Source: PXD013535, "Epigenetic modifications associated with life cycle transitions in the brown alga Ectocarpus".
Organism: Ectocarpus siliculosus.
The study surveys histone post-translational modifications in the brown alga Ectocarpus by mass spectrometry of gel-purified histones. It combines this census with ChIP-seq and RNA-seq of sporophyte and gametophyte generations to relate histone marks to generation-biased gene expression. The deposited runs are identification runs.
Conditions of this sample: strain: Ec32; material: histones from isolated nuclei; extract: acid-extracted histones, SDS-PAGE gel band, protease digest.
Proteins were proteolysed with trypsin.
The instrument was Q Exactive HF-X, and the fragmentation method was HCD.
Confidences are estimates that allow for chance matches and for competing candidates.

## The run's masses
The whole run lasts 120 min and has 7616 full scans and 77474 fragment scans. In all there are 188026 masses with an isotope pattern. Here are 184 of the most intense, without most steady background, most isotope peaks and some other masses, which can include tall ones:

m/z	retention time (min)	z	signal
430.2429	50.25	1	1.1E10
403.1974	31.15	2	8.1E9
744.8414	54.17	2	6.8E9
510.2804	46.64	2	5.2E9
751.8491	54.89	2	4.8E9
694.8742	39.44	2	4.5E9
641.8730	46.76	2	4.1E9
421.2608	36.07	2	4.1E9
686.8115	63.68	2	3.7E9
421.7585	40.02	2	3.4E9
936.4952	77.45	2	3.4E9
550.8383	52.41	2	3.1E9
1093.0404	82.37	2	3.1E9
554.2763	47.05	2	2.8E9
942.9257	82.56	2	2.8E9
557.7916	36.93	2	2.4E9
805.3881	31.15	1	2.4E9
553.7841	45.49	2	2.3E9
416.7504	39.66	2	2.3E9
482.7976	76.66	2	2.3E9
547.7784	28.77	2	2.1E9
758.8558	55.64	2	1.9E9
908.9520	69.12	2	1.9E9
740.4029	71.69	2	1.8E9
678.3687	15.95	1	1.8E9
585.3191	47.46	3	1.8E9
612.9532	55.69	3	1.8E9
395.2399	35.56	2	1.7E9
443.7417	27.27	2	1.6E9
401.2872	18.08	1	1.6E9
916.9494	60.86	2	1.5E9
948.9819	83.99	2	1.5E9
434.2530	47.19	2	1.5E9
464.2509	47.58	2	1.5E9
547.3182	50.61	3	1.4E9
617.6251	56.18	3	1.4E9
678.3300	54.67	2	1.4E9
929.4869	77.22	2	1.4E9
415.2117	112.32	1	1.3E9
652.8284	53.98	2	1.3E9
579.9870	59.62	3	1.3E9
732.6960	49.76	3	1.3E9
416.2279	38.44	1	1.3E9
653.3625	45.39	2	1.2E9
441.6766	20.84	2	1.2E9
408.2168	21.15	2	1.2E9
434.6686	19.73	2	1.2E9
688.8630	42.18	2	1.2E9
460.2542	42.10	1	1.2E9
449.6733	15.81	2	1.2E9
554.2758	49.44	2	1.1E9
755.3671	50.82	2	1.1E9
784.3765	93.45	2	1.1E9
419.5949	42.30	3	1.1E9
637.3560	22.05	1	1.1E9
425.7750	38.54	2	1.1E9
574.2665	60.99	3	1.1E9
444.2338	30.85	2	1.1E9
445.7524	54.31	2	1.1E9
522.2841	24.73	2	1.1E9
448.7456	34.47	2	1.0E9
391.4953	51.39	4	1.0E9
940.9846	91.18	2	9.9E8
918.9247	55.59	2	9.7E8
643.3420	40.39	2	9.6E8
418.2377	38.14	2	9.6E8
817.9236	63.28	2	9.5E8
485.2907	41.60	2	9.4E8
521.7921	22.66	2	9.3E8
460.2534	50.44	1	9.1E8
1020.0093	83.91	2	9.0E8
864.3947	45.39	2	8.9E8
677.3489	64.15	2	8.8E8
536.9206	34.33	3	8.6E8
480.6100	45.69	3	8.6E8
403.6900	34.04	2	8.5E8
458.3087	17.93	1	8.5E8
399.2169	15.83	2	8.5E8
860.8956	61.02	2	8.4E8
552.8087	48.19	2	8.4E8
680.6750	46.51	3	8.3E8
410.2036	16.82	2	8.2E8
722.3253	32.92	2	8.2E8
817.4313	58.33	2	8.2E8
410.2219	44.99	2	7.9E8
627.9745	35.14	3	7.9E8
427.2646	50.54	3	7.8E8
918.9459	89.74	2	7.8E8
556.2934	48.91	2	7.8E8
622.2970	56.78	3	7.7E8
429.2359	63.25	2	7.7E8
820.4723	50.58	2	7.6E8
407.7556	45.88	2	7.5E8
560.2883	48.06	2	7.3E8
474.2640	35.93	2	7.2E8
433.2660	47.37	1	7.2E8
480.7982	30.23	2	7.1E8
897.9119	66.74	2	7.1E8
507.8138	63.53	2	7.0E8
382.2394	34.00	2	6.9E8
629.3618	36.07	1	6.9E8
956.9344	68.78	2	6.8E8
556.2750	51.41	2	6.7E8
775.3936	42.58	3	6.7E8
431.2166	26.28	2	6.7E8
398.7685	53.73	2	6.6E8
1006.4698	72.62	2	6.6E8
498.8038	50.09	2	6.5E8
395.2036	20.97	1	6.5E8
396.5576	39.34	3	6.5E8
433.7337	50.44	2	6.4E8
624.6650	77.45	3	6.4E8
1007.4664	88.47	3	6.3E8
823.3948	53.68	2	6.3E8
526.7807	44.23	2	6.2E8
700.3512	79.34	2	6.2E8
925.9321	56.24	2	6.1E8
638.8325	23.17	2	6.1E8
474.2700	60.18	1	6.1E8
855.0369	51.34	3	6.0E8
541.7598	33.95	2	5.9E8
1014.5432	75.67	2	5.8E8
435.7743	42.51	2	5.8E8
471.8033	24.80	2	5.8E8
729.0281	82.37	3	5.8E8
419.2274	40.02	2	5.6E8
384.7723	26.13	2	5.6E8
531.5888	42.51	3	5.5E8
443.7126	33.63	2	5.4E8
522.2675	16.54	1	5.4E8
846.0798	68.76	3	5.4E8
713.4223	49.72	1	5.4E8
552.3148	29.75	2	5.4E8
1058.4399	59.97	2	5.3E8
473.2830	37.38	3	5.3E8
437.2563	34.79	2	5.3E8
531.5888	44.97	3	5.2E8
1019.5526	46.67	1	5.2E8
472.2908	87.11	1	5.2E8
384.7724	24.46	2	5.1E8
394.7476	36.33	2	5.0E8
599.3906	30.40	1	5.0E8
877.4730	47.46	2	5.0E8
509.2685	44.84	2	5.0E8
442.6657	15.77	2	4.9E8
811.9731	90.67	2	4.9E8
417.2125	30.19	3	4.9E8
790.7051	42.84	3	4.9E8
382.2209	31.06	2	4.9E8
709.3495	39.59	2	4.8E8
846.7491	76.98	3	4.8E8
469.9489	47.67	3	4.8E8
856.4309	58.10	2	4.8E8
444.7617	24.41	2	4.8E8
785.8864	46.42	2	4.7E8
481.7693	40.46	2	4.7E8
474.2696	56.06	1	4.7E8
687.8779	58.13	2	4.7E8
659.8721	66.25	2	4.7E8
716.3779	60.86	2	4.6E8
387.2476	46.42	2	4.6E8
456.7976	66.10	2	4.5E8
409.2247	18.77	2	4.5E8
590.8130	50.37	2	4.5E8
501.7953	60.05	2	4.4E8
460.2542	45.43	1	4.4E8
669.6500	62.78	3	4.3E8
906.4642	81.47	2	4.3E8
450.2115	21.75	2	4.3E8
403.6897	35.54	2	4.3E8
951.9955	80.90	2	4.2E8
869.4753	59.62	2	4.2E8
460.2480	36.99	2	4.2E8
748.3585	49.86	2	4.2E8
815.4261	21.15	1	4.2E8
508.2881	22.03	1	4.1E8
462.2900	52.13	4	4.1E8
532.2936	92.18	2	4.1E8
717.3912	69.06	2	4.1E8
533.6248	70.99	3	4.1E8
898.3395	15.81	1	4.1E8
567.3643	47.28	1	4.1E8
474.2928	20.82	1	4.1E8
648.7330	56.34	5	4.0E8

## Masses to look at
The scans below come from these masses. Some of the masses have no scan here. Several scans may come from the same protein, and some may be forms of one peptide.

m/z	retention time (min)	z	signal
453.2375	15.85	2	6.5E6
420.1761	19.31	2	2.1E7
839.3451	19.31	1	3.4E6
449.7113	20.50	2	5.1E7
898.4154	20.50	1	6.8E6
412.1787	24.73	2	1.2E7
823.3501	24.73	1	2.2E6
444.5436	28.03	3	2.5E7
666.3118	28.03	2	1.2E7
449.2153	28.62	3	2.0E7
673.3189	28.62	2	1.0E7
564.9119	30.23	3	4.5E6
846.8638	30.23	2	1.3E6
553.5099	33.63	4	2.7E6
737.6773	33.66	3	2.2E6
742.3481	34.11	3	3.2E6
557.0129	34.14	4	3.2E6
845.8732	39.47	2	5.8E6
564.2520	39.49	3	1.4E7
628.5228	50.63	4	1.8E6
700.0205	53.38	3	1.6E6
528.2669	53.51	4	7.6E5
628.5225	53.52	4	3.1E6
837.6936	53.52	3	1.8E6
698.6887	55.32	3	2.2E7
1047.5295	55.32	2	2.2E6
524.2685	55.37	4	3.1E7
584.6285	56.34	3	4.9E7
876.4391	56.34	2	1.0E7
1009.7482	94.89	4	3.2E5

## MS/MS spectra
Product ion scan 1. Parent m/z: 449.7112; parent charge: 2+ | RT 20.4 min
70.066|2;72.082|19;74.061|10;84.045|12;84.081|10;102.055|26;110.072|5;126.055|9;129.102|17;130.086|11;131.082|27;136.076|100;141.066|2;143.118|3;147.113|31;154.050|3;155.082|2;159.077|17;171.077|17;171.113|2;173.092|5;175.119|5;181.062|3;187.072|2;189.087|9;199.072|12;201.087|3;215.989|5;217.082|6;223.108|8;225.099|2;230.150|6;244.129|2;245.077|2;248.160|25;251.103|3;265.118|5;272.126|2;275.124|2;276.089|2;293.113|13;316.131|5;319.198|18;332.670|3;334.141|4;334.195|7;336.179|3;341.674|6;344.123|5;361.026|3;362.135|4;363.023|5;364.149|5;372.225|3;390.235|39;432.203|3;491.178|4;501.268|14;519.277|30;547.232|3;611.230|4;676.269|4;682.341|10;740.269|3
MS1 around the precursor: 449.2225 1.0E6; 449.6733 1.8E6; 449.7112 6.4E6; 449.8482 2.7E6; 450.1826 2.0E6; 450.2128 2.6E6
Fragment matches: 147.113: y1 +K, 248.160: y2 +T, 319.198: y3 +A, 390.235: y4 +A, 519.277: y5 +E, 682.341: y6 +Y, 341.674: y6^2, 217.082: b2 +ES, 129.102: y1-18, 130.086: y1-17, 230.150: y2-18, 372.225: y4-18, 501.268: y5-18, 332.670: y6-18^2, 199.072: b2-18, 362.135: b3-18, 491.178: b4-18, 102.055: a1, 189.087: a2, 155.082: int. AT-18, 173.092: int. AT, 201.087: int. EA, 223.108: int. SY-28, 244.129: int. AAT, 251.103: int. SY, 265.118: int. YE-28, 272.126: int. EAA, 293.113: int. YE, 364.149: int. YEA, 74.061: Imm-T, 84.045: Imm-E-18, 84.081: Imm-K-17, 136.076: Imm-Y
Possible peptides:
#1 ESYEAATK 99%
Protein: glycerophosphodiester phosphodiesterase (Esi_0132_0008, D8LEK2)

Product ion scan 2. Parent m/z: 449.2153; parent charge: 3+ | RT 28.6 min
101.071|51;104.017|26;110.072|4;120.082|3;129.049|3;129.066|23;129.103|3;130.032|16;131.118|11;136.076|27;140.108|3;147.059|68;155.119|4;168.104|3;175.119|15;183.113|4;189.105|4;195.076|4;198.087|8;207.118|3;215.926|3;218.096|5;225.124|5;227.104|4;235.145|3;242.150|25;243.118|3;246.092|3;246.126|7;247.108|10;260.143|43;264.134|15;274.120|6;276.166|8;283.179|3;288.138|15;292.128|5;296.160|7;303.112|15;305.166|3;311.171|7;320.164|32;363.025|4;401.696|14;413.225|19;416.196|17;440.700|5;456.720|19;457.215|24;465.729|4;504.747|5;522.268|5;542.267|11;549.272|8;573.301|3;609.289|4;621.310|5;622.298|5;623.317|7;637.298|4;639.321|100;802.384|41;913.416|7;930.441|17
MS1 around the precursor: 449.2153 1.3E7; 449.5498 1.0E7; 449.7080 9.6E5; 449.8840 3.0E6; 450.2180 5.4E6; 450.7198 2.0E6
Fragment matches: 175.119: y1 +R, 276.166: y2 +T, 413.225: y3 +H, 207.118: y3^2, 542.267: y4 +E, 639.321: y5 +P, 320.164: y5^2, 802.384: y6 +Y, 401.696: y6^2, 930.441: y7 +Q, 465.729: y7^2, 522.268: y8^2 +L, 609.289: y9^2 +C(+71.04), 129.066: b2 +GA, 303.112: b3 +C(+71.04), 416.196: b4 +L, 621.310: y5-18, 622.298: y5-17, 913.416: y7-17, 456.720: y7-18^2, 457.215: y7-17^2, 101.071: a2, 218.096: int. AC(+71.04)-28, 227.104: int. PE, 242.150: int. LQ, 246.092: int. AC(+71.04), 260.143: int. C(+71.04)L-28, 264.134: int. QY-28, 288.138: int. C(+71.04)L, 292.128: int. QY, 110.072: Imm-H, 136.076: Imm-Y
Possible peptides:
#1 GAC(+71.04)LQYPEHTR 90%
Protein: glycerophosphodiester phosphodiesterase (Esi_0132_0008, D8LEK2)

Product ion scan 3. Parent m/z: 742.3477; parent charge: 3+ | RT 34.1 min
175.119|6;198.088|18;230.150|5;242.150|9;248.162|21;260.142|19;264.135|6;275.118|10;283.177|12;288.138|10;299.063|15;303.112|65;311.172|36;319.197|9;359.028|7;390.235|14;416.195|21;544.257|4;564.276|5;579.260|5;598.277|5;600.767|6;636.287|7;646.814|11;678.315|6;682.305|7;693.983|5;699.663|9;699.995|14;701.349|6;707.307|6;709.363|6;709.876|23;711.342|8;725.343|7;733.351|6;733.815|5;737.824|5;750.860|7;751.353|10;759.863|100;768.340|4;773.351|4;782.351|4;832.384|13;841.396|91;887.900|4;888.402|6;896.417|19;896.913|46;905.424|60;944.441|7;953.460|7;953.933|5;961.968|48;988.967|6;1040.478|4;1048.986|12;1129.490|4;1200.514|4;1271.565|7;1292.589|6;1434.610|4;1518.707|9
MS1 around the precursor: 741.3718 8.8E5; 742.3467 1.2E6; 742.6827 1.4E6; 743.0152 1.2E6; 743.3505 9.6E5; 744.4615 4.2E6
Against scan 2, the neutral mass is about 879.40 Da heavier. Recurring here: scan 2's b3 and b4. Shifted by that mass, divided by the ion's charge: scan 2's y3^2 to 646.814 (y11^2 here), y5 to 1518.707 (y13 here), y5^2 to 759.863 (y13^2 here), y6^2 to 841.396 (y14^2 here), y7^2 to 905.424 (y15^2 here).
Fragment matches: 248.162: y2 +TK, 319.197: y3 +A, 390.235: y4 +A, 260.142: y5^2 +E, 646.814: y11^2, 711.342: y12^2 +E, 1518.707: y13 +P, 759.863: y13^2, 841.396: y14^2 +Y, 905.424: y15^2 +Q, 961.968: y16^2 +L, 1048.986: y17^2 +C(+71.04), 699.663: y17^3, 303.112: b3 +GAC(+71.04), 416.195: b4 +L, 544.257: b5 +Q, 707.307: b6 +Y, 953.933: b16^2, 230.150: y2-18, 751.353: y7-18, 750.860: y13-18^2, 832.384: y14-18^2, 896.417: y15-18^2, 896.913: y15-17^2, 953.460: y16-17^2, 1040.478: y17-17^2, 275.118: a3, 242.150: int. LQ, 288.138: int. C(+71.04)L, 579.260: int. C(+71.04)LQY, 699.995: y17^3 13C
Possible peptides:
#1 GAC(+71.04)LQYPEHTRESYEAATK 75%
Protein: glycerophosphodiester phosphodiesterase (Esi_0132_0008, D8LEK2), if the peptide is right

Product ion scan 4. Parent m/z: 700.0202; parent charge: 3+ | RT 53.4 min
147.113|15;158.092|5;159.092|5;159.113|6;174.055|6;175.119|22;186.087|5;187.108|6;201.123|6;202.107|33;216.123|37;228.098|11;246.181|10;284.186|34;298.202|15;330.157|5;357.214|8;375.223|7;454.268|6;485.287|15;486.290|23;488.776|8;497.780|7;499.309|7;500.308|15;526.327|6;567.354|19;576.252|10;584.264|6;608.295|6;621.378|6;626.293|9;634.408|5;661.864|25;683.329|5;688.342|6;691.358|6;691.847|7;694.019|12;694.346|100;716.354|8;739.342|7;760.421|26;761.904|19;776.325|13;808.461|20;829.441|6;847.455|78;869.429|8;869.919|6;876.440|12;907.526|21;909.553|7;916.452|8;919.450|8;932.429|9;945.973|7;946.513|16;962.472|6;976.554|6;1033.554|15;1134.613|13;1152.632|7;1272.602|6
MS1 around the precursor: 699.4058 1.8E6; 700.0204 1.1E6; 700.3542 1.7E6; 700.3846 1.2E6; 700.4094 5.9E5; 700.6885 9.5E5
Fragment matches: 175.119: y1 +R, 621.378: y5, 847.455: y7 +PE, 661.864: y11^2, 761.904: y13^2 +AE, 876.440: y15^2 +ND, 576.252: b4, 776.325: b6 +AE, 932.429: b8 +VG, 626.293: b10^2 +YR, 739.342: b12^2 +PE, 869.429: b14^2 +FL, 962.472: b16^2 +VS, 158.092: y1-17, 829.441: y7-18, 945.973: y16-17^2, 330.157: b2-17, 694.019: precursor-18^3, 694.346: precursor-17^3, 159.113: int. VS-28, 187.108: int. VS, 159.092: Imm-W
Possible peptides:
#1 W(+3.99)RNDAEVGYRPEFLVSR 90%
Protein: glycerophosphodiester phosphodiesterase (Esi_0132_0008, D8LEK2)

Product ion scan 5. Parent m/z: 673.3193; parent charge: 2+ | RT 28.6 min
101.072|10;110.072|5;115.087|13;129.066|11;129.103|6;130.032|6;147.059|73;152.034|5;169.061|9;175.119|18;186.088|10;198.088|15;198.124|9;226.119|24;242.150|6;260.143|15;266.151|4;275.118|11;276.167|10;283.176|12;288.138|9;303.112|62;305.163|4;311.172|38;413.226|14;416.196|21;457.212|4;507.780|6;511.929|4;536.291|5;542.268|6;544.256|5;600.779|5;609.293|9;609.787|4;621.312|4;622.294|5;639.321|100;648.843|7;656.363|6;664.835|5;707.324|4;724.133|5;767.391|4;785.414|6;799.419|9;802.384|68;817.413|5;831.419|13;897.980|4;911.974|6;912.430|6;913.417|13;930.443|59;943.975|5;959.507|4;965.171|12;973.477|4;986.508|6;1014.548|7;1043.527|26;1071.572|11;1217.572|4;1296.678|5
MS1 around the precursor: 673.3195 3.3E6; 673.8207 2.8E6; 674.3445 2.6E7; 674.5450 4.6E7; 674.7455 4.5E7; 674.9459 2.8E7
Same neutral mass as scan 2, at another charge and at about the same time. The peaks in common include that scan's y1, y2, y3, y4, y5, y6, y7 and y9^2.
Fragment matches: 175.119: y1 +R, 276.167: y2 +T, 413.226: y3 +H, 542.268: y4 +E, 639.321: y5 +P, 802.384: y6 +Y, 930.443: y7 +Q, 1043.527: y8 +L, 1217.572: y9 +C(+71.04), 609.293: y9^2, 129.066: b2 +GA, 303.112: b3 +C(+71.04), 416.196: b4 +L, 544.256: b5 +Q, 707.324: b6 +Y, 621.312: y5-18, 622.294: y5-17, 912.430: y7-18, 913.417: y7-17, 457.212: y7-17^2, 600.779: y9-17^2, 101.072: a2, 275.118: a3, 242.150: int. LQ, 260.143: int. C(+71.04)L-28, 288.138: int. C(+71.04)L, 110.072: Imm-H
Possible peptides:
#1 GAC(+71.04)LQYPEHTR 90%
Protein: glycerophosphodiester phosphodiesterase (Esi_0132_0008, D8LEK2)

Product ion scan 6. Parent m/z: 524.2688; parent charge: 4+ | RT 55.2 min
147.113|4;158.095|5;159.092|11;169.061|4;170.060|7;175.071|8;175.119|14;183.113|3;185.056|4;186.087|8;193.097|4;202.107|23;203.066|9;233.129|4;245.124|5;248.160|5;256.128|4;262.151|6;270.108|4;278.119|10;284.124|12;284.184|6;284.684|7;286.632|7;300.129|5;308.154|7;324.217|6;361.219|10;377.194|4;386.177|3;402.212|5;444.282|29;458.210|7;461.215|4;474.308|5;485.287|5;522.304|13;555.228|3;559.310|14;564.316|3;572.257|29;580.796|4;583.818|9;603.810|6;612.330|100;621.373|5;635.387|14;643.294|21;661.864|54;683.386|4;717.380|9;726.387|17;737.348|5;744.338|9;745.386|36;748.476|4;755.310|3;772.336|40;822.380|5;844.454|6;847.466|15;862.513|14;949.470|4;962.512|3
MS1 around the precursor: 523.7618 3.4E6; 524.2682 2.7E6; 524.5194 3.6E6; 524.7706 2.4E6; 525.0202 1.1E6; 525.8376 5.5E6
Against scan 4, this peptide measures about 3.99 Da lighter. Recurring here: that scan's y1, y5, y7 and y11^2. Shifted by that mass, divided by the ion's charge: scan 4's b4 to 572.257, b6 to 772.336, b12^2 to 737.348.
Fragment matches: 175.119: y1 +R, 262.151: y2 +S, 361.219: y3 +V, 474.308: y4 +L, 621.373: y5 +F, 847.466: y7 +PE, 583.818: y9^2 +YR, 612.330: y10^2 +G, 661.864: y11^2 +V, 726.387: y12^2 +E, 572.257: b4, 286.632: b4^2, 643.294: b5 +A, 772.336: b6 +E, 737.348: b12^2, 245.124: y2-17, 717.380: y12-18^2, 555.228: b4-17, 278.119: b4-17^2, 755.310: b6-17, 744.338: a6, 377.194: int. GYR, 386.177: int. RND, 159.092: Imm-W
Possible peptides:
#1 WRNDAEVGYRPEFLVSR 99%
Protein: glycerophosphodiester phosphodiesterase (Esi_0132_0008, D8LEK2)

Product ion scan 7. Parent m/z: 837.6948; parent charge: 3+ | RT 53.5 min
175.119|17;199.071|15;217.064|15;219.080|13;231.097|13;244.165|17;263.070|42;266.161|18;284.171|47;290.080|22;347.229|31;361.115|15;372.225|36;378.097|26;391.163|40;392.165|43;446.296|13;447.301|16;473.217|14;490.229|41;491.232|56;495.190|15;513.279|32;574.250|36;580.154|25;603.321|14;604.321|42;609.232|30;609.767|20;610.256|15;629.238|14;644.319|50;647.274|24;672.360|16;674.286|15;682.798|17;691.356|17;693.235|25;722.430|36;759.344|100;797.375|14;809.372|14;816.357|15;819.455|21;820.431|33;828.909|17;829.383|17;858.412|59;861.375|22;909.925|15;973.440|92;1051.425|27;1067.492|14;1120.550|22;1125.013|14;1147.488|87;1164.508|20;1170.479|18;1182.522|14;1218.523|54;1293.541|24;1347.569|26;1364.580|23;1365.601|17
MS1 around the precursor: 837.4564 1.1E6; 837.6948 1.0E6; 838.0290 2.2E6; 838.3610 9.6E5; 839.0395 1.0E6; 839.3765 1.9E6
Fragment matches: 284.171: y2 +HK, 513.279: y4 +TQ, 644.319: y5 +M, 759.344: y6 +D, 858.412: y7 +V, 973.440: y8 +D, 1147.488: y9 +C(+71.04), 574.250: y9^2, 1218.523: y10 +A, 609.767: y10^2, 1347.569: y11 +E, 674.286: y11^2, 909.925: y15^2, 1067.492: y18^2 +SDL, 1125.013: y19^2 +D, 1182.522: y20^2 +D, 263.070: b2 +M(+15.99)D, 378.097: b3 +D, 580.154: b5 +SD, 693.235: b6 +L, 1051.425: b9 +KTE, 1164.508: b10 +L, 1293.541: b11 +E, 647.274: b11^2, 1364.580: b12 +A, 682.798: b12^2, 266.161: y2-18, 199.071: b2-64, 629.238: b6-64, 816.357: precursor-64^3, 231.097: int. TE, 290.080: int. C(+71.04)D, 361.115: int. AC(+71.04)D
Possible peptides:
#1 M(+15.99)DDSDLKTELEAC(+71.04)DVDMTQHK 90%
Protein: glycerophosphodiester phosphodiesterase (Esi_0132_0008, D8LEK2)

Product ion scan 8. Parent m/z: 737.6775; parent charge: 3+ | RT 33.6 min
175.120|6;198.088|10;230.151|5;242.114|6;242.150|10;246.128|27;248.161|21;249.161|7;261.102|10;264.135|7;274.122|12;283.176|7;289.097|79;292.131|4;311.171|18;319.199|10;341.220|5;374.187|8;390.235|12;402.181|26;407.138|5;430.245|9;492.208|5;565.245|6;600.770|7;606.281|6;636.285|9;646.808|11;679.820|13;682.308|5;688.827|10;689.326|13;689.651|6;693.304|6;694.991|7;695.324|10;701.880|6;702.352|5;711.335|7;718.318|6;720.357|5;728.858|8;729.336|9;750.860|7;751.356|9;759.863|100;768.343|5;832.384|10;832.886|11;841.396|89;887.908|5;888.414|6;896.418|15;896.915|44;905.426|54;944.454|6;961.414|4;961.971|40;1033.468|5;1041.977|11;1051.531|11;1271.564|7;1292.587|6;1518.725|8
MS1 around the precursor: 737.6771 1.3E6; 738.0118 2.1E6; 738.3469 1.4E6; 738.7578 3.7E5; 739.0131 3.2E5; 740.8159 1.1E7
Relative to scan 1, this peptide measures about 1312.60 Da heavier. Shared peaks include that scan's y2, y3 and y4.
Fragment matches: 248.161: y2 +TK, 319.199: y3 +A, 390.235: y4 +A, 711.335: y12^2, 1518.725: y13 +P, 759.863: y13^2, 841.396: y14^2 +Y, 905.426: y15^2 +Q, 961.971: y16^2 +L, 1041.977: y17^2 +C(+57.02), 694.991: y17^3, 289.097: b3 +GAC(+57.02), 402.181: b4 +L, 693.304: b6 +QY, 230.151: y2-18, 751.356: y7-18, 750.860: y13-18^2, 832.384: y14-18^2, 832.886: y14-17^2, 896.418: y15-18^2, 896.915: y15-17^2, 1033.468: y17-17^2, 261.102: a3, 374.187: a4, 242.150: int. LQ, 246.128: int. C(+57.02)L-28, 264.135: int. QY-28, 274.122: int. C(+57.02)L, 292.131: int. QY, 565.245: int. C(+57.02)LQY, 695.324: y17^3 13C
Possible peptides:
#1 GAC(+57.02)LQYPEHTRESYEAATK 99%
Protein: glycerophosphodiester phosphodiesterase (Esi_0132_0008, D8LEK2)

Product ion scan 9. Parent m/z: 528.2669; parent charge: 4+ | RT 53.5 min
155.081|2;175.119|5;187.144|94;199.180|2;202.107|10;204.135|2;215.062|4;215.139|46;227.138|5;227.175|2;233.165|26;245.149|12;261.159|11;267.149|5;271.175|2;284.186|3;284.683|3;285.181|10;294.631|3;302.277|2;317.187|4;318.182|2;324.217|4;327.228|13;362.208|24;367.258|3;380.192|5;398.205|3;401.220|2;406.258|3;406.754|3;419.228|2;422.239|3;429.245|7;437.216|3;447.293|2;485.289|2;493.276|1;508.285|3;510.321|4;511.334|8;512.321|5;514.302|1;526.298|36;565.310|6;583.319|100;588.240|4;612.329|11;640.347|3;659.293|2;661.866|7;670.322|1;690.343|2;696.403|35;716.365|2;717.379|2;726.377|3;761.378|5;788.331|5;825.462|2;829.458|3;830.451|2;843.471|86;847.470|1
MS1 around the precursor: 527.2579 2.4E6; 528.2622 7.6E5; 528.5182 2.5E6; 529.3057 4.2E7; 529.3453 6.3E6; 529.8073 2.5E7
Fragment matches: 175.119: y1 +R, 847.470: y7, 612.329: y10^2 +GYR, 661.866: y11^2 +V, 726.377: y12^2 +E, 294.631: b4^2, 659.293: b5 +A, 788.331: b6 +E, 829.458: y7-18, 830.451: y7-17, 493.276: y8-18^2, 717.379: y12-18^2
Possible peptides:
#1 W(+15.99)RNDAEVGYRPEFLVSR 35%
Protein: glycerophosphodiester phosphodiesterase (Esi_0132_0008, D8LEK2), if the peptide is right

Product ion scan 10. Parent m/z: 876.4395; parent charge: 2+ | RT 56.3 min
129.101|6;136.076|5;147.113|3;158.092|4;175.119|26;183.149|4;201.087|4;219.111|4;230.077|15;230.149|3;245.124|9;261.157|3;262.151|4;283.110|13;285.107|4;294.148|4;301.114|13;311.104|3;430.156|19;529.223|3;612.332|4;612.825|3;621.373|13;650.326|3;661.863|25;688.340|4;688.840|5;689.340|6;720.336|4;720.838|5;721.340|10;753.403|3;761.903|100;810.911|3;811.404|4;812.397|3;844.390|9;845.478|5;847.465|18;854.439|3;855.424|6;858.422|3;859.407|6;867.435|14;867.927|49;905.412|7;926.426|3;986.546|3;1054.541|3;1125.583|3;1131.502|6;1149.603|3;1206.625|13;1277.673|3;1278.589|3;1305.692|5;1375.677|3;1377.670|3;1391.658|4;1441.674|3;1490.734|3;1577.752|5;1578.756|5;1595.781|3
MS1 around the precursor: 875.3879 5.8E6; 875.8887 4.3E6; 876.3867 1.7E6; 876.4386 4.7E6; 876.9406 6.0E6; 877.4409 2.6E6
Against scan 6, this peptide measures about 342.18 Da lighter. The peaks in common include scan 6's y1, y2, y5, y7, y10^2 and y11^2. Shifted by that mass: that scan's b4 to 230.077 (b2 here), b5 to 301.114 (b3 here), b6 to 430.156 (b4 here).
Fragment matches: 175.119: y1 +R, 262.151: y2 +S, 621.373: y5 +FLV, 847.465: y7 +PE, 612.332: y10^2 +GYR, 661.863: y11^2 +V, 761.903: y13^2 +AE, 230.077: b2 +ND, 301.114: b3 +A, 430.156: b4 +E, 529.223: b5 +V, 905.412: b8 +GYR, 1131.502: b10 +PE, 1391.658: b12 +FL, 1490.734: b13 +V, 1577.752: b14 +S, 158.092: y1-17, 245.124: y2-17, 986.546: y8-17, 1149.603: y9-17, 1206.625: y10-17, 1305.692: y11-17, 810.911: y14-17^2, 867.435: precursor-18^2, 867.927: precursor-17^2, 201.087: int. AE, 261.157: int. FL, 136.076: Imm-Y, 1578.756: b14 13C
Possible peptides:
#1 NDAEVGYRPEFLVSR 99%
Protein: glycerophosphodiester phosphodiesterase (Esi_0132_0008, D8LEK2)

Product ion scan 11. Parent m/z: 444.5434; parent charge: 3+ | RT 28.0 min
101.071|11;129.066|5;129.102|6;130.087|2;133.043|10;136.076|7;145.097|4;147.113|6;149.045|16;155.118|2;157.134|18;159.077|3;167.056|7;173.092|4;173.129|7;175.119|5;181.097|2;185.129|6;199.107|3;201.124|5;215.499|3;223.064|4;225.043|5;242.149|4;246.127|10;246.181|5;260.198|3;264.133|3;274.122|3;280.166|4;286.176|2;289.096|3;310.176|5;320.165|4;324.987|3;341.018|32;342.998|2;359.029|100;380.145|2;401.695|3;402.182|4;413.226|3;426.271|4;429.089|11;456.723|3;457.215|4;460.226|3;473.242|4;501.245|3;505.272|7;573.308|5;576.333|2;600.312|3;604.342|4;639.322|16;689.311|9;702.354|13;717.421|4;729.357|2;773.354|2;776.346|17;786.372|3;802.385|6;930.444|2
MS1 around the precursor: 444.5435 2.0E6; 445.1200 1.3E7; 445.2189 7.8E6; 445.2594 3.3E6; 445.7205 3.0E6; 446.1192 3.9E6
Against scan 5, the neutral mass is about 14.02 Da lighter. Shared peaks include scan 5's b2, y1, y3, y5, y6 and y7. Shifted by that mass: that scan's b3 to 289.096, b4 to 402.182.
Fragment matches: 175.119: y1 +R, 413.226: y3 +HT, 639.322: y5 +PE, 320.165: y5^2, 802.385: y6 +Y, 401.695: y6^2, 930.444: y7 +Q, 129.066: b2 +GA, 289.096: b3 +C(+57.02), 402.182: b4 +L, 456.723: y7-18^2, 457.215: y7-17^2, 101.071: a2, 133.043: Imm-C(cam), 136.076: Imm-Y
Possible peptides:
#1 GAC(+57.02)LQYPEHTR 99%
Protein: glycerophosphodiester phosphodiesterase (Esi_0132_0008, D8LEK2)
Likely also present: TALVTGATR [z=2] - 173.092: b2, 286.176: b3, 505.272: y5, 604.342: y6, 717.421: y7

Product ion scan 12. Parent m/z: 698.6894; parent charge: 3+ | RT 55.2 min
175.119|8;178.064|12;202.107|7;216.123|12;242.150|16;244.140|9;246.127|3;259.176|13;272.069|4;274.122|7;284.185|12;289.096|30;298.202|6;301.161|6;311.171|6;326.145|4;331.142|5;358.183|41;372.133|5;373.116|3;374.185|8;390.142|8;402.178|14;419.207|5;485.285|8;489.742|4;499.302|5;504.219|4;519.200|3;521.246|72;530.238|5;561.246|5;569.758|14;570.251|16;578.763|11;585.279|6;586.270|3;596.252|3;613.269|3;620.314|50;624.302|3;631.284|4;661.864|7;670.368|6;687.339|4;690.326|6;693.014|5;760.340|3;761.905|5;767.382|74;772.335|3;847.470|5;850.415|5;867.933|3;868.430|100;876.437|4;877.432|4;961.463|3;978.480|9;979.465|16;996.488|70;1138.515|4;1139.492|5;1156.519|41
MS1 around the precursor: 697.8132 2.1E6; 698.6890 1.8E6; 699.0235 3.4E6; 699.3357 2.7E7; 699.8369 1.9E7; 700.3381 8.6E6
Same neutral mass as scan 6, in a different charge state and at about the same time. The peaks in common include scan 6's b6, y1, y7 and y11^2.
Fragment matches: 175.119: y1 +R, 847.470: y7, 661.864: y11^2, 761.905: y13^2 +AE, 876.437: y15^2 +ND, 772.335: b6, 624.302: b10^2, 244.140: y2-18, 867.933: y15-17^2, 693.014: precursor-17^3
Possible peptides:
#1 WRNDAEVGYRPEFLVSR 90%
Protein: glycerophosphodiester phosphodiesterase (Esi_0132_0008, D8LEK2)

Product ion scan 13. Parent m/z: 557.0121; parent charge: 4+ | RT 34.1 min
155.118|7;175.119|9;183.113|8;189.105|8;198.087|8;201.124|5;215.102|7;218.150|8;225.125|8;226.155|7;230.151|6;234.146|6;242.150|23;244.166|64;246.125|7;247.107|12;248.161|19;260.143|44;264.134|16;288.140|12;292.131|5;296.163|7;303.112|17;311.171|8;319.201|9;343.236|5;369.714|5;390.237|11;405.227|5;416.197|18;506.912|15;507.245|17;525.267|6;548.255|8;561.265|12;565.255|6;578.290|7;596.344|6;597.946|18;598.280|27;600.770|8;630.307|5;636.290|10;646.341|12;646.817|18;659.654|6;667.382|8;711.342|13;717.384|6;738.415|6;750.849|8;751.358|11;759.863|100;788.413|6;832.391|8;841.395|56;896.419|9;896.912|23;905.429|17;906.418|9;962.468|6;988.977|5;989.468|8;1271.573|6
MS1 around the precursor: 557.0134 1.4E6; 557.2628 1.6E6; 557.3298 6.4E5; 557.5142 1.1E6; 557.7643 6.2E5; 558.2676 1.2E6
Relative to scan 8, this peptide measures about 14.01 Da heavier. The peaks in common include that scan's y2, y3, y4, y12^2, y13^2, y14^2 and y15^2. Moved by the same mass: that scan's b3 to 303.112, b4 to 416.197.
Fragment matches: 248.161: y2 +TK, 319.201: y3 +A, 390.237: y4 +A, 260.143: y5^2 +E, 578.290: y10^2, 646.817: y11^2 +H, 711.342: y12^2 +E, 759.863: y13^2 +P, 506.912: y13^3, 841.395: y14^2 +Y, 561.265: y14^3, 905.429: y15^2 +Q, 303.112: b3 +GAC(+71.04), 416.197: b4 +L, 636.290: b16^3, 230.151: y2-18, 751.358: y7-18, 750.849: y13-18^2, 832.391: y14-18^2, 896.419: y15-18^2, 896.912: y15-17^2, 242.150: int. LQ, 264.134: int. QY-28, 288.140: int. C(+71.04)L, 292.131: int. QY, 507.245: y13^3 13C
Possible peptides:
#1 GAC(+71.04)LQYPEHTRESYEAATK 70%
Protein: glycerophosphodiester phosphodiesterase (Esi_0132_0008, D8LEK2), if the peptide is right

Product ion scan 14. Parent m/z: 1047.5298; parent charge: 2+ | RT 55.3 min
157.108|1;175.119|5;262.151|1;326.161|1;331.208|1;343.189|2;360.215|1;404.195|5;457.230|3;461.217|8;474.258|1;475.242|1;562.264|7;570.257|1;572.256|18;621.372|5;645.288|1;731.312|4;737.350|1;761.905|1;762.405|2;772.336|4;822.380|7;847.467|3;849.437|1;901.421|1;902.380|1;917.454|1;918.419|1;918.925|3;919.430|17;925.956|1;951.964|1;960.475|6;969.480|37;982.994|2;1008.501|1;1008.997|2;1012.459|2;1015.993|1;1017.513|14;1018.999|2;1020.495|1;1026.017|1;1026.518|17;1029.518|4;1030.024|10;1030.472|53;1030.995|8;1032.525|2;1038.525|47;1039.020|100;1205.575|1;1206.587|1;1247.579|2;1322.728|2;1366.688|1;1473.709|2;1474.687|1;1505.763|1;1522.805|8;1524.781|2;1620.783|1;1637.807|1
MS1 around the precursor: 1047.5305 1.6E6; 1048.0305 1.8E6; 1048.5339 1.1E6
The same neutral mass as scan 6, in a different charge state and at about the same time. The peaks in common include scan 6's b4, b6, b12^2, y1, y2, y5 and y7.
Fragment matches: 175.119: y1 +R, 262.151: y2 +S, 621.372: y5 +FLV, 847.467: y7 +PE, 1322.728: y11, 1522.805: y13 +AE, 761.905: y13^2, 1637.807: y14 +D, 343.189: b2 +WR, 457.230: b3 +N, 572.256: b4 +D, 772.336: b6 +AE, 1247.579: b10, 1473.709: b12 +PE, 737.350: b12^2, 1620.783: b13 +F, 960.475: b16^2 +LVS, 157.108: y1-18, 1505.763: y13-17, 326.161: b2-17, 951.964: b16-17^2, 1038.525: precursor-18^2, 1039.020: precursor-17^2, 762.405: y13^2 13C
Possible peptides:
#1 WRNDAEVGYRPEFLVSR 99%
Protein: glycerophosphodiester phosphodiesterase (Esi_0132_0008, D8LEK2)

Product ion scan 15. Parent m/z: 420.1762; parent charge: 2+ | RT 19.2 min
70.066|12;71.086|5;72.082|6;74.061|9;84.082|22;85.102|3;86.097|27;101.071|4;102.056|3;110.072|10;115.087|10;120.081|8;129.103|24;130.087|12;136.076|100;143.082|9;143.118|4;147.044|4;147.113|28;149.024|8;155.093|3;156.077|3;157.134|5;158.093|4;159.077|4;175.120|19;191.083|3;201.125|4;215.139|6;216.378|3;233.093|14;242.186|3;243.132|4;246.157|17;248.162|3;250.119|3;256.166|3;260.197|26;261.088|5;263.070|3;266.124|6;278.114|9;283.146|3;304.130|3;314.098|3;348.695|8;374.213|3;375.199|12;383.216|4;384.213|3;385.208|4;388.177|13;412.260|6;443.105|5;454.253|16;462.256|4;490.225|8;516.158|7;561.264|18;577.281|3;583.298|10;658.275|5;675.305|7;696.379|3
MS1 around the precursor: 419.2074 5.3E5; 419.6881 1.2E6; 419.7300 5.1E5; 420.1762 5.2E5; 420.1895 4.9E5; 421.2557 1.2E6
Fragment matches: 147.113: y1 +K, 260.197: y2 +L, 462.256: y4 +SD, 577.281: y5 +D, 263.070: b2 +M(+15.99)D, 129.103: y1-18, 130.087: y1-17, 242.186: y2-18, 314.098: b3-64, 516.158: b5-64, 388.177: precursor-64^2, 84.082: Imm-K-17, 86.097: Imm-L/I
Possible peptides:
#1 M(+15.99)DDSDLK 98%
Protein: glycerophosphodiester phosphodiesterase (Esi_0132_0008, D8LEK2)
Likely also present: YNADEAR [z=2] - 175.120: y1, 246.157: y2, 278.114: b2, 375.199: y3, 490.225: y4, 561.264: y5, 675.305: y6

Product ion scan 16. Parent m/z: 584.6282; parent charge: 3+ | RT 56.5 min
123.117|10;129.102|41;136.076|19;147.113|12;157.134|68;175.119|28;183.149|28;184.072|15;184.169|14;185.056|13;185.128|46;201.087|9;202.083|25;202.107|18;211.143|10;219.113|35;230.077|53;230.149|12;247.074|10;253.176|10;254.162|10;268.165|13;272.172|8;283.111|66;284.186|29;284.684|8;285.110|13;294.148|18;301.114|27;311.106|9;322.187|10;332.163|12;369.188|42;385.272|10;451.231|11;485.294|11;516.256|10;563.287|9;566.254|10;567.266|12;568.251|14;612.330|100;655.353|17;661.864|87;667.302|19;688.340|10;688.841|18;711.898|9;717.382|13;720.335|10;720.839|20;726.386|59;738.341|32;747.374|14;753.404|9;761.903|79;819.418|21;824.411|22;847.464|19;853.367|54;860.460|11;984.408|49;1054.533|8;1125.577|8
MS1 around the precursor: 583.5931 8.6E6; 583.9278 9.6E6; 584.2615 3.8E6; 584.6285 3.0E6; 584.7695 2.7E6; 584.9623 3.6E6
The same neutral mass as scan 10, at another charge and at about the same time. The peaks in common include that scan's b2, b3, y1, y7, y10^2, y11^2 and y13^2.
Fragment matches: 175.119: y1 +R, 847.464: y7, 612.330: y10^2 +GYR, 661.864: y11^2 +V, 726.386: y12^2 +E, 761.903: y13^2 +A, 819.418: y14^2 +D, 230.077: b2 +ND, 301.114: b3 +A, 566.254: b10^2, 717.382: y12-18^2, 202.083: a2, 136.076: Imm-Y
Possible peptides:
#1 NDAEVGYRPEFLVSR 99%
Protein: glycerophosphodiester phosphodiesterase (Esi_0132_0008, D8LEK2)

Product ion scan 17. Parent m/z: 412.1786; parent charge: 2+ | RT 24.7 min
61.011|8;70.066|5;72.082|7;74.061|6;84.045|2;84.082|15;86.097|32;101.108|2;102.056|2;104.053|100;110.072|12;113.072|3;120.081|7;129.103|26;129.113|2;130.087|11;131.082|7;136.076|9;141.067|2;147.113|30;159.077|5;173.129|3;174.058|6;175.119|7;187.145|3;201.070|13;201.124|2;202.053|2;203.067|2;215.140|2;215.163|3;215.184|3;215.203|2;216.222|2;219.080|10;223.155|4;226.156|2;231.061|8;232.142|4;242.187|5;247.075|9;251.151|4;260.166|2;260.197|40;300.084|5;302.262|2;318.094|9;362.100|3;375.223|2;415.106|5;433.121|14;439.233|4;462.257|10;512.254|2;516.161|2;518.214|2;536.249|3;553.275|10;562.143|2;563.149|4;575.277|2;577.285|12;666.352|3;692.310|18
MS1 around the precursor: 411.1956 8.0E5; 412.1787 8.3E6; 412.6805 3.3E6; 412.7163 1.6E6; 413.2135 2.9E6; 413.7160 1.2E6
Against scan 15, the neutral mass is about 16.00 Da lighter. Recurring here: scan 15's y1, y2, y4 and y5. Shifted by that mass: scan 15's b2 to 247.075.
Fragment matches: 147.113: y1 +K, 260.197: y2 +L, 375.223: y3 +D, 462.257: y4 +S, 577.285: y5 +D, 692.310: y6 +D, 247.075: b2 +MD, 362.100: b3 +D, 129.103: y1-18, 130.087: y1-17, 242.187: y2-18, 219.080: a2, 203.067: int. DS, 231.061: int. DD, 300.084: int. DDS-18, 318.094: int. DDS, 433.121: int. DDSD, 84.082: Imm-K-17, 86.097: Imm-L/I, 101.108: Imm-K, 104.053: Imm-M
Possible peptides:
#1 MDDSDLK 99%
Protein: glycerophosphodiester phosphodiesterase (Esi_0132_0008, D8LEK2)

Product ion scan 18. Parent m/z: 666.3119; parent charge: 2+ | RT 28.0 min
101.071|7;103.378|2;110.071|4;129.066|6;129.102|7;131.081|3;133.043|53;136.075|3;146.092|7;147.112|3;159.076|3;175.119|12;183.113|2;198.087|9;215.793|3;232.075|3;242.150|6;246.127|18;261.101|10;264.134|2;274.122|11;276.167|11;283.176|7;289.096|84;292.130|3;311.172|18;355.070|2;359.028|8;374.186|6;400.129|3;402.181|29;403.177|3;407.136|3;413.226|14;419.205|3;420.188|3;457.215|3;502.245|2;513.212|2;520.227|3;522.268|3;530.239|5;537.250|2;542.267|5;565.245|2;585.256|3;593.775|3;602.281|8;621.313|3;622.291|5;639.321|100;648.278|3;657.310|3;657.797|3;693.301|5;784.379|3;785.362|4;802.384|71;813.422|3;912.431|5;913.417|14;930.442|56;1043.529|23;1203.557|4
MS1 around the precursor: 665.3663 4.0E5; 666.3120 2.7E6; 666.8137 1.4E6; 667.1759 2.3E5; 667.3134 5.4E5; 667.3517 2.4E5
Same neutral mass as scan 11, at another charge and at about the same time. Recurring here: that scan's b2, b3, b4, y1, y3, y5, y6 and y7.
Fragment matches: 175.119: y1 +R, 276.167: y2 +T, 413.226: y3 +H, 542.267: y4 +E, 639.321: y5 +P, 802.384: y6 +Y, 930.442: y7 +Q, 1043.529: y8 +L, 522.268: y8^2, 1203.557: y9 +C(+57.02), 602.281: y9^2, 129.066: b2 +GA, 289.096: b3 +C(+57.02), 402.181: b4 +L, 530.239: b5 +Q, 693.301: b6 +Y, 621.313: y5-18, 622.291: y5-17, 784.379: y6-18, 785.362: y6-17, 912.431: y7-18, 913.417: y7-17, 457.215: y7-17^2, 593.775: y9-17^2, 513.212: b5-17, 101.071: a2, 261.101: a3, 374.186: a4, 502.245: a5, 657.310: precursor-18^2, 657.797: precursor-17^2, 232.075: int. AC(+57.02), 242.150: int. LQ, 246.127: int. C(+57.02)L-28, 264.134: int. QY-28, 274.122: int. C(+57.02)L, 292.130: int. QY, 565.245: int. C(+57.02)LQY, 110.071: Imm-H, 133.043: Imm-C(cam), 136.075: Imm-Y
Possible peptides:
#1 GAC(+57.02)LQYPEHTR 99%
Protein: glycerophosphodiester phosphodiesterase (Esi_0132_0008, D8LEK2)

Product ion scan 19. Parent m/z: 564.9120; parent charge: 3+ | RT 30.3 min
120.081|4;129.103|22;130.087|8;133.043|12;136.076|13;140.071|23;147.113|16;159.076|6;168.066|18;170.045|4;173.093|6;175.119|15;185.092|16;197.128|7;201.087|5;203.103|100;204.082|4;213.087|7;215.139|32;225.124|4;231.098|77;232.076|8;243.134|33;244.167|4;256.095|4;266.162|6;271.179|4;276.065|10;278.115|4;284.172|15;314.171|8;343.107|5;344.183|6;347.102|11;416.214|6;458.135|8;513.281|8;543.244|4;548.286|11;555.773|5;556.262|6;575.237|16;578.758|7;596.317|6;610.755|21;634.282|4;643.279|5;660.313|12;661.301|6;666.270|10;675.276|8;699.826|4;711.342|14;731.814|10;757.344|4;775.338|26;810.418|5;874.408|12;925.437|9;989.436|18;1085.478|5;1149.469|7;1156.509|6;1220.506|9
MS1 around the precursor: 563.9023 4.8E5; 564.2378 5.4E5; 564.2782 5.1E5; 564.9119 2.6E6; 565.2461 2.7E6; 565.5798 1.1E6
Fragment matches: 147.113: y1 +K, 284.172: y2 +H, 513.281: y4 +TQ, 660.313: y5 +M(+15.99), 775.338: y6 +D, 874.408: y7 +V, 989.436: y8 +D, 1149.469: y9 +C(+57.02), 575.237: y9^2, 1220.506: y10 +A, 610.755: y10^2, 675.276: y11^2 +E, 731.814: y12^2 +L, 231.098: b2 +TE, 344.183: b3 +L, 129.103: y1-18, 130.087: y1-17, 266.162: y2-18, 596.317: y5-64, 711.342: y6-64, 925.437: y8-64, 1156.509: y10-64, 578.758: y10-64^2, 643.279: y11-64^2, 666.270: y11-18^2, 213.087: b2-18, 203.103: a2, 173.093: int. EA-28, 201.087: int. EA, 204.082: int. AC(+57.02)-28, 215.139: int. EL-28, 225.124: int. EL-18, 232.076: int. AC(+57.02), 243.134: int. EL, 276.065: int. C(+57.02)D, 314.171: int. LEA, 347.102: int. AC(+57.02)D, 133.043: Imm-C(cam)
Possible peptides:
#1 TELEAC(+57.02)DVDM(+15.99)TQHK 99%
Protein: glycerophosphodiester phosphodiesterase (Esi_0132_0008, D8LEK2)

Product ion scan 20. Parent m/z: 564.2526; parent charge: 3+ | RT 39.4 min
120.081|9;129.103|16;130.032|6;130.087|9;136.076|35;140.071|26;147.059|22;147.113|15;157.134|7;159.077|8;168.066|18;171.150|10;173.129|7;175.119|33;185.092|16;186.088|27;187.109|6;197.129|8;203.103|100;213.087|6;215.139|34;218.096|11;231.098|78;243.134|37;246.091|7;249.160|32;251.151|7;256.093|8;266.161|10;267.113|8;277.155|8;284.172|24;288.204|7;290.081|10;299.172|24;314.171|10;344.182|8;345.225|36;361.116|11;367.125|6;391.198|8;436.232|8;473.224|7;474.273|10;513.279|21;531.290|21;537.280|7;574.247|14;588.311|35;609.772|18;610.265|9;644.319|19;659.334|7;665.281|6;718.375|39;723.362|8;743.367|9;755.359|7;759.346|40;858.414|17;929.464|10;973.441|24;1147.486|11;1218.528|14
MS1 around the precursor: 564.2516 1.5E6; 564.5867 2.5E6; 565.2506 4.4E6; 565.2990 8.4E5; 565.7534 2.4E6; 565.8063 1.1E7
Relative to scan 19, the neutral mass is about 1.98 Da lighter. Recurring here: that scan's b2, b3, y1, y2 and y4. Shifted by that mass, divided by the ion's charge: that scan's y9 to 1147.486, y9^2 to 574.247, y10 to 1218.528, y10^2 to 609.772.
Fragment matches: 147.113: y1 +K, 284.172: y2 +H, 513.279: y4 +TQ, 644.319: y5 +M, 759.346: y6 +D, 858.414: y7 +V, 973.441: y8 +D, 1147.486: y9 +C(+71.04), 574.247: y9^2, 1218.528: y10 +A, 609.772: y10^2, 231.098: b2 +TE, 344.182: b3 +L, 473.224: b4 +E, 129.103: y1-18, 130.087: y1-17, 266.161: y2-18, 665.281: y11-18^2, 213.087: b2-18, 203.103: a2, 314.171: int. LEA, 361.116: int. AC(+71.04)D
Possible peptides:
#1 TELEAC(+71.04)DVDMTQHK 90%
Protein: glycerophosphodiester phosphodiesterase (Esi_0132_0008, D8LEK2)

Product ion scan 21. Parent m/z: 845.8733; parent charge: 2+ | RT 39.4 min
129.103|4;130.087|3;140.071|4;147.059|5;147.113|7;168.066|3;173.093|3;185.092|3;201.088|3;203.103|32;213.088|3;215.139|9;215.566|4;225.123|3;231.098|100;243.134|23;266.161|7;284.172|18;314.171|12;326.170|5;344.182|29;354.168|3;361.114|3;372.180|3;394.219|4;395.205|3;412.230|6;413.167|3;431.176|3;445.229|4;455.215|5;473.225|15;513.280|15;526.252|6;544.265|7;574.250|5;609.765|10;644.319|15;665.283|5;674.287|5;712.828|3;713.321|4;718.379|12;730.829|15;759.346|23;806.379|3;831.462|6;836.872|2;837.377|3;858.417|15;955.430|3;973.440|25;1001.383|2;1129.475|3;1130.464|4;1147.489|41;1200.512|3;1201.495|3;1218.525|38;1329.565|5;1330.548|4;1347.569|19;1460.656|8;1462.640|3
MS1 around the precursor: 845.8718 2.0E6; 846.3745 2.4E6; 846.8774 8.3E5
The same neutral mass as scan 20, in a different charge state and at about the same time. Recurring here: scan 20's y5, y6, y7, y8, y9, y9^2, y10 and y10^2.
Fragment matches: 147.113: y1 +K, 284.172: y2 +H, 412.230: y3 +Q, 513.280: y4 +T, 644.319: y5 +M, 759.346: y6 +D, 858.417: y7 +V, 973.440: y8 +D, 1147.489: y9 +C(+71.04), 574.250: y9^2, 1218.525: y10 +A, 609.765: y10^2, 1347.569: y11 +E, 674.287: y11^2, 1460.656: y12 +L, 730.829: y12^2, 231.098: b2 +TE, 344.182: b3 +L, 473.225: b4 +E, 544.265: b5 +A, 129.103: y1-18, 130.087: y1-17, 266.161: y2-18, 394.219: y3-18, 395.205: y3-17, 955.430: y8-18, 1129.475: y9-18, 1130.464: y9-17, 1200.512: y10-18, 1201.495: y10-17, 1329.565: y11-18, 1330.548: y11-17, 665.283: y11-18^2, 213.088: b2-18, 326.170: b3-18, 455.215: b4-18, 526.252: b5-18, 203.103: a2, 445.229: a4, 836.872: precursor-18^2, 173.093: int. EA-28, 201.088: int. EA, 215.139: int. EL-28, 225.123: int. EL-18, 243.134: int. EL, 314.171: int. LEA, 354.168: int. ELE-18, 372.180: int. ELE, 837.377: precursor-18^2 13C
Possible peptides:
#1 TELEAC(+71.04)DVDMTQHK 90%
Protein: glycerophosphodiester phosphodiesterase (Esi_0132_0008, D8LEK2)

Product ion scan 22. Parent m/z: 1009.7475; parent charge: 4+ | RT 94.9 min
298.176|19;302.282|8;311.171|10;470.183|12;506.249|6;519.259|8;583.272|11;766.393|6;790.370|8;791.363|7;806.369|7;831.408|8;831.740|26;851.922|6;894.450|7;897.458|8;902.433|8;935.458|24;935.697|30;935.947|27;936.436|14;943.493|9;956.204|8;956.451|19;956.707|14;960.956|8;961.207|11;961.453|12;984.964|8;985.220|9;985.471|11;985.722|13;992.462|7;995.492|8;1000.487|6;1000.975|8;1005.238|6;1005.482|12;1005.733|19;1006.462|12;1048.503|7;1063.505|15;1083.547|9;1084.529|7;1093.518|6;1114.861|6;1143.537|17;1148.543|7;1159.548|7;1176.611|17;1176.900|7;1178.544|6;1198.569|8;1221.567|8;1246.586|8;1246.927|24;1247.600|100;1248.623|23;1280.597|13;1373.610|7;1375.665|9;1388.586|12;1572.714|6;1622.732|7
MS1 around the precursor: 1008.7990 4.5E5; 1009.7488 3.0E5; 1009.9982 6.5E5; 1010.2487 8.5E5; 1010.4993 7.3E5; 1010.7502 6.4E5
Fragment matches: nothing assigned
Possible peptides: no confident match

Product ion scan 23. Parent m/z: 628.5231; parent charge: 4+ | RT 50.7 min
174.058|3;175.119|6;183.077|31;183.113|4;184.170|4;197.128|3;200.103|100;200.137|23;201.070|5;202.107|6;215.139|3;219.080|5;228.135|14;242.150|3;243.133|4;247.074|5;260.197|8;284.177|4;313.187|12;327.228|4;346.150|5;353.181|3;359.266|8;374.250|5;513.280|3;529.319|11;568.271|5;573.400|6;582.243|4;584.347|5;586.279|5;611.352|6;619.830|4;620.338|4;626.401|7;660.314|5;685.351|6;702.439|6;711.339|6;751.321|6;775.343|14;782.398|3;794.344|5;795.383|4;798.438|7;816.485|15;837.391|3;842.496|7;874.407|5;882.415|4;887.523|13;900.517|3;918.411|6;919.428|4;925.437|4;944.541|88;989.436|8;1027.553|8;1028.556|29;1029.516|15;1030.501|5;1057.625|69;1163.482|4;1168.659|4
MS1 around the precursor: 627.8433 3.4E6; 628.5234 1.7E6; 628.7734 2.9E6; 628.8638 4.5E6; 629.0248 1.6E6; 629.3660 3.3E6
Fragment matches: 284.177: y2 +HK, 513.280: y4 +TQ, 660.314: y5 +M(+15.99), 775.343: y6 +D, 874.407: y7 +V, 989.436: y8 +D, 1163.482: y9 +C(+71.04), 582.243: y9^2, 247.074: b2 +MD, 711.339: y6-64, 925.437: y8-64, 794.344: y13-18^2, 219.080: a2
Possible peptides:
#1 MDDSDLKTELEAC(+71.04)DVDM(+15.99)TQHK 30%
Protein: glycerophosphodiester phosphodiesterase (Esi_0132_0008, D8LEK2), if the peptide is right

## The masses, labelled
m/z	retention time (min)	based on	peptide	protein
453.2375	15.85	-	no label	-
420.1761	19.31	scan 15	M(+15.99)DDSDLK	glycerophosphodiester phosphodiesterase (D8LEK2)
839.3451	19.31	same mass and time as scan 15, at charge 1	M(+15.99)DDSDLK	glycerophosphodiester phosphodiesterase (D8LEK2)
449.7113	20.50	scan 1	ESYEAATK	glycerophosphodiester phosphodiesterase (D8LEK2)
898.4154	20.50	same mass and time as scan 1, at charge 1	ESYEAATK	glycerophosphodiester phosphodiesterase (D8LEK2)
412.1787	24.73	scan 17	MDDSDLK	glycerophosphodiester phosphodiesterase (D8LEK2)
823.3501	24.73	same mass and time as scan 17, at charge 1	MDDSDLK	glycerophosphodiester phosphodiesterase (D8LEK2)
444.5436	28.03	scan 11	GAC(+57.02)LQYPEHTR	glycerophosphodiester phosphodiesterase (D8LEK2)
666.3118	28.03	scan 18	GAC(+57.02)LQYPEHTR	glycerophosphodiester phosphodiesterase (D8LEK2)
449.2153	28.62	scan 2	GAC(+71.04)LQYPEHTR	glycerophosphodiester phosphodiesterase (D8LEK2)
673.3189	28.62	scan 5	GAC(+71.04)LQYPEHTR	glycerophosphodiester phosphodiesterase (D8LEK2)
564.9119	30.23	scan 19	TELEAC(+57.02)DVDM(+15.99)TQHK	glycerophosphodiester phosphodiesterase (D8LEK2)
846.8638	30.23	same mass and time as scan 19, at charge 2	TELEAC(+57.02)DVDM(+15.99)TQHK	glycerophosphodiester phosphodiesterase (D8LEK2)
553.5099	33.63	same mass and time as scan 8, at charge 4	GAC(+57.02)LQYPEHTRESYEAATK	glycerophosphodiester phosphodiesterase (D8LEK2)
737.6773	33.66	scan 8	GAC(+57.02)LQYPEHTRESYEAATK	glycerophosphodiester phosphodiesterase (D8LEK2)
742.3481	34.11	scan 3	GAC(+71.04)LQYPEHTRESYEAATK (uncertain)	glycerophosphodiester phosphodiesterase (D8LEK2), if the peptide is right
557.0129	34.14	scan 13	GAC(+71.04)LQYPEHTRESYEAATK (uncertain)	glycerophosphodiester phosphodiesterase (D8LEK2), if the peptide is right
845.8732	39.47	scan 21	TELEAC(+71.04)DVDMTQHK	glycerophosphodiester phosphodiesterase (D8LEK2)
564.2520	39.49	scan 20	TELEAC(+71.04)DVDMTQHK	glycerophosphodiester phosphodiesterase (D8LEK2)
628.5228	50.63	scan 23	MDDSDLKTELEAC(+71.04)DVDM(+15.99)TQHK (only a guess)	glycerophosphodiester phosphodiesterase (D8LEK2), if the peptide is right
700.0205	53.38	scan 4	W(+3.99)RNDAEVGYRPEFLVSR	glycerophosphodiester phosphodiesterase (D8LEK2)
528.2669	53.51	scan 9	W(+15.99)RNDAEVGYRPEFLVSR (only a guess)	glycerophosphodiester phosphodiesterase (D8LEK2), if the peptide is right
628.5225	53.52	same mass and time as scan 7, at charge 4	M(+15.99)DDSDLKTELEAC(+71.04)DVDMTQHK	glycerophosphodiester phosphodiesterase (D8LEK2)
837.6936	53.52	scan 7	M(+15.99)DDSDLKTELEAC(+71.04)DVDMTQHK	glycerophosphodiester phosphodiesterase (D8LEK2)
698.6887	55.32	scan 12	WRNDAEVGYRPEFLVSR	glycerophosphodiester phosphodiesterase (D8LEK2)
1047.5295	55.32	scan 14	WRNDAEVGYRPEFLVSR	glycerophosphodiester phosphodiesterase (D8LEK2)
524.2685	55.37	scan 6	WRNDAEVGYRPEFLVSR	glycerophosphodiester phosphodiesterase (D8LEK2)
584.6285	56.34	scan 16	NDAEVGYRPEFLVSR	glycerophosphodiester phosphodiesterase (D8LEK2)
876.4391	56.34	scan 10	NDAEVGYRPEFLVSR	glycerophosphodiester phosphodiesterase (D8LEK2)
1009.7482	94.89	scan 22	no label	-

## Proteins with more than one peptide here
- Scans 1, 2, 4, 5, 6, 7, 8, 10, 11, 12, 14, 15, 16, 17, 18, 19, 20 and 21: 8 peptides of glycerophosphodiester phosphodiesterase (Esi_0132_0008, D8LEK2). These scans cover residues 30-67 and 74-92 of its 416 residues. Scans 3, 9, 13 and 23 may belong here too.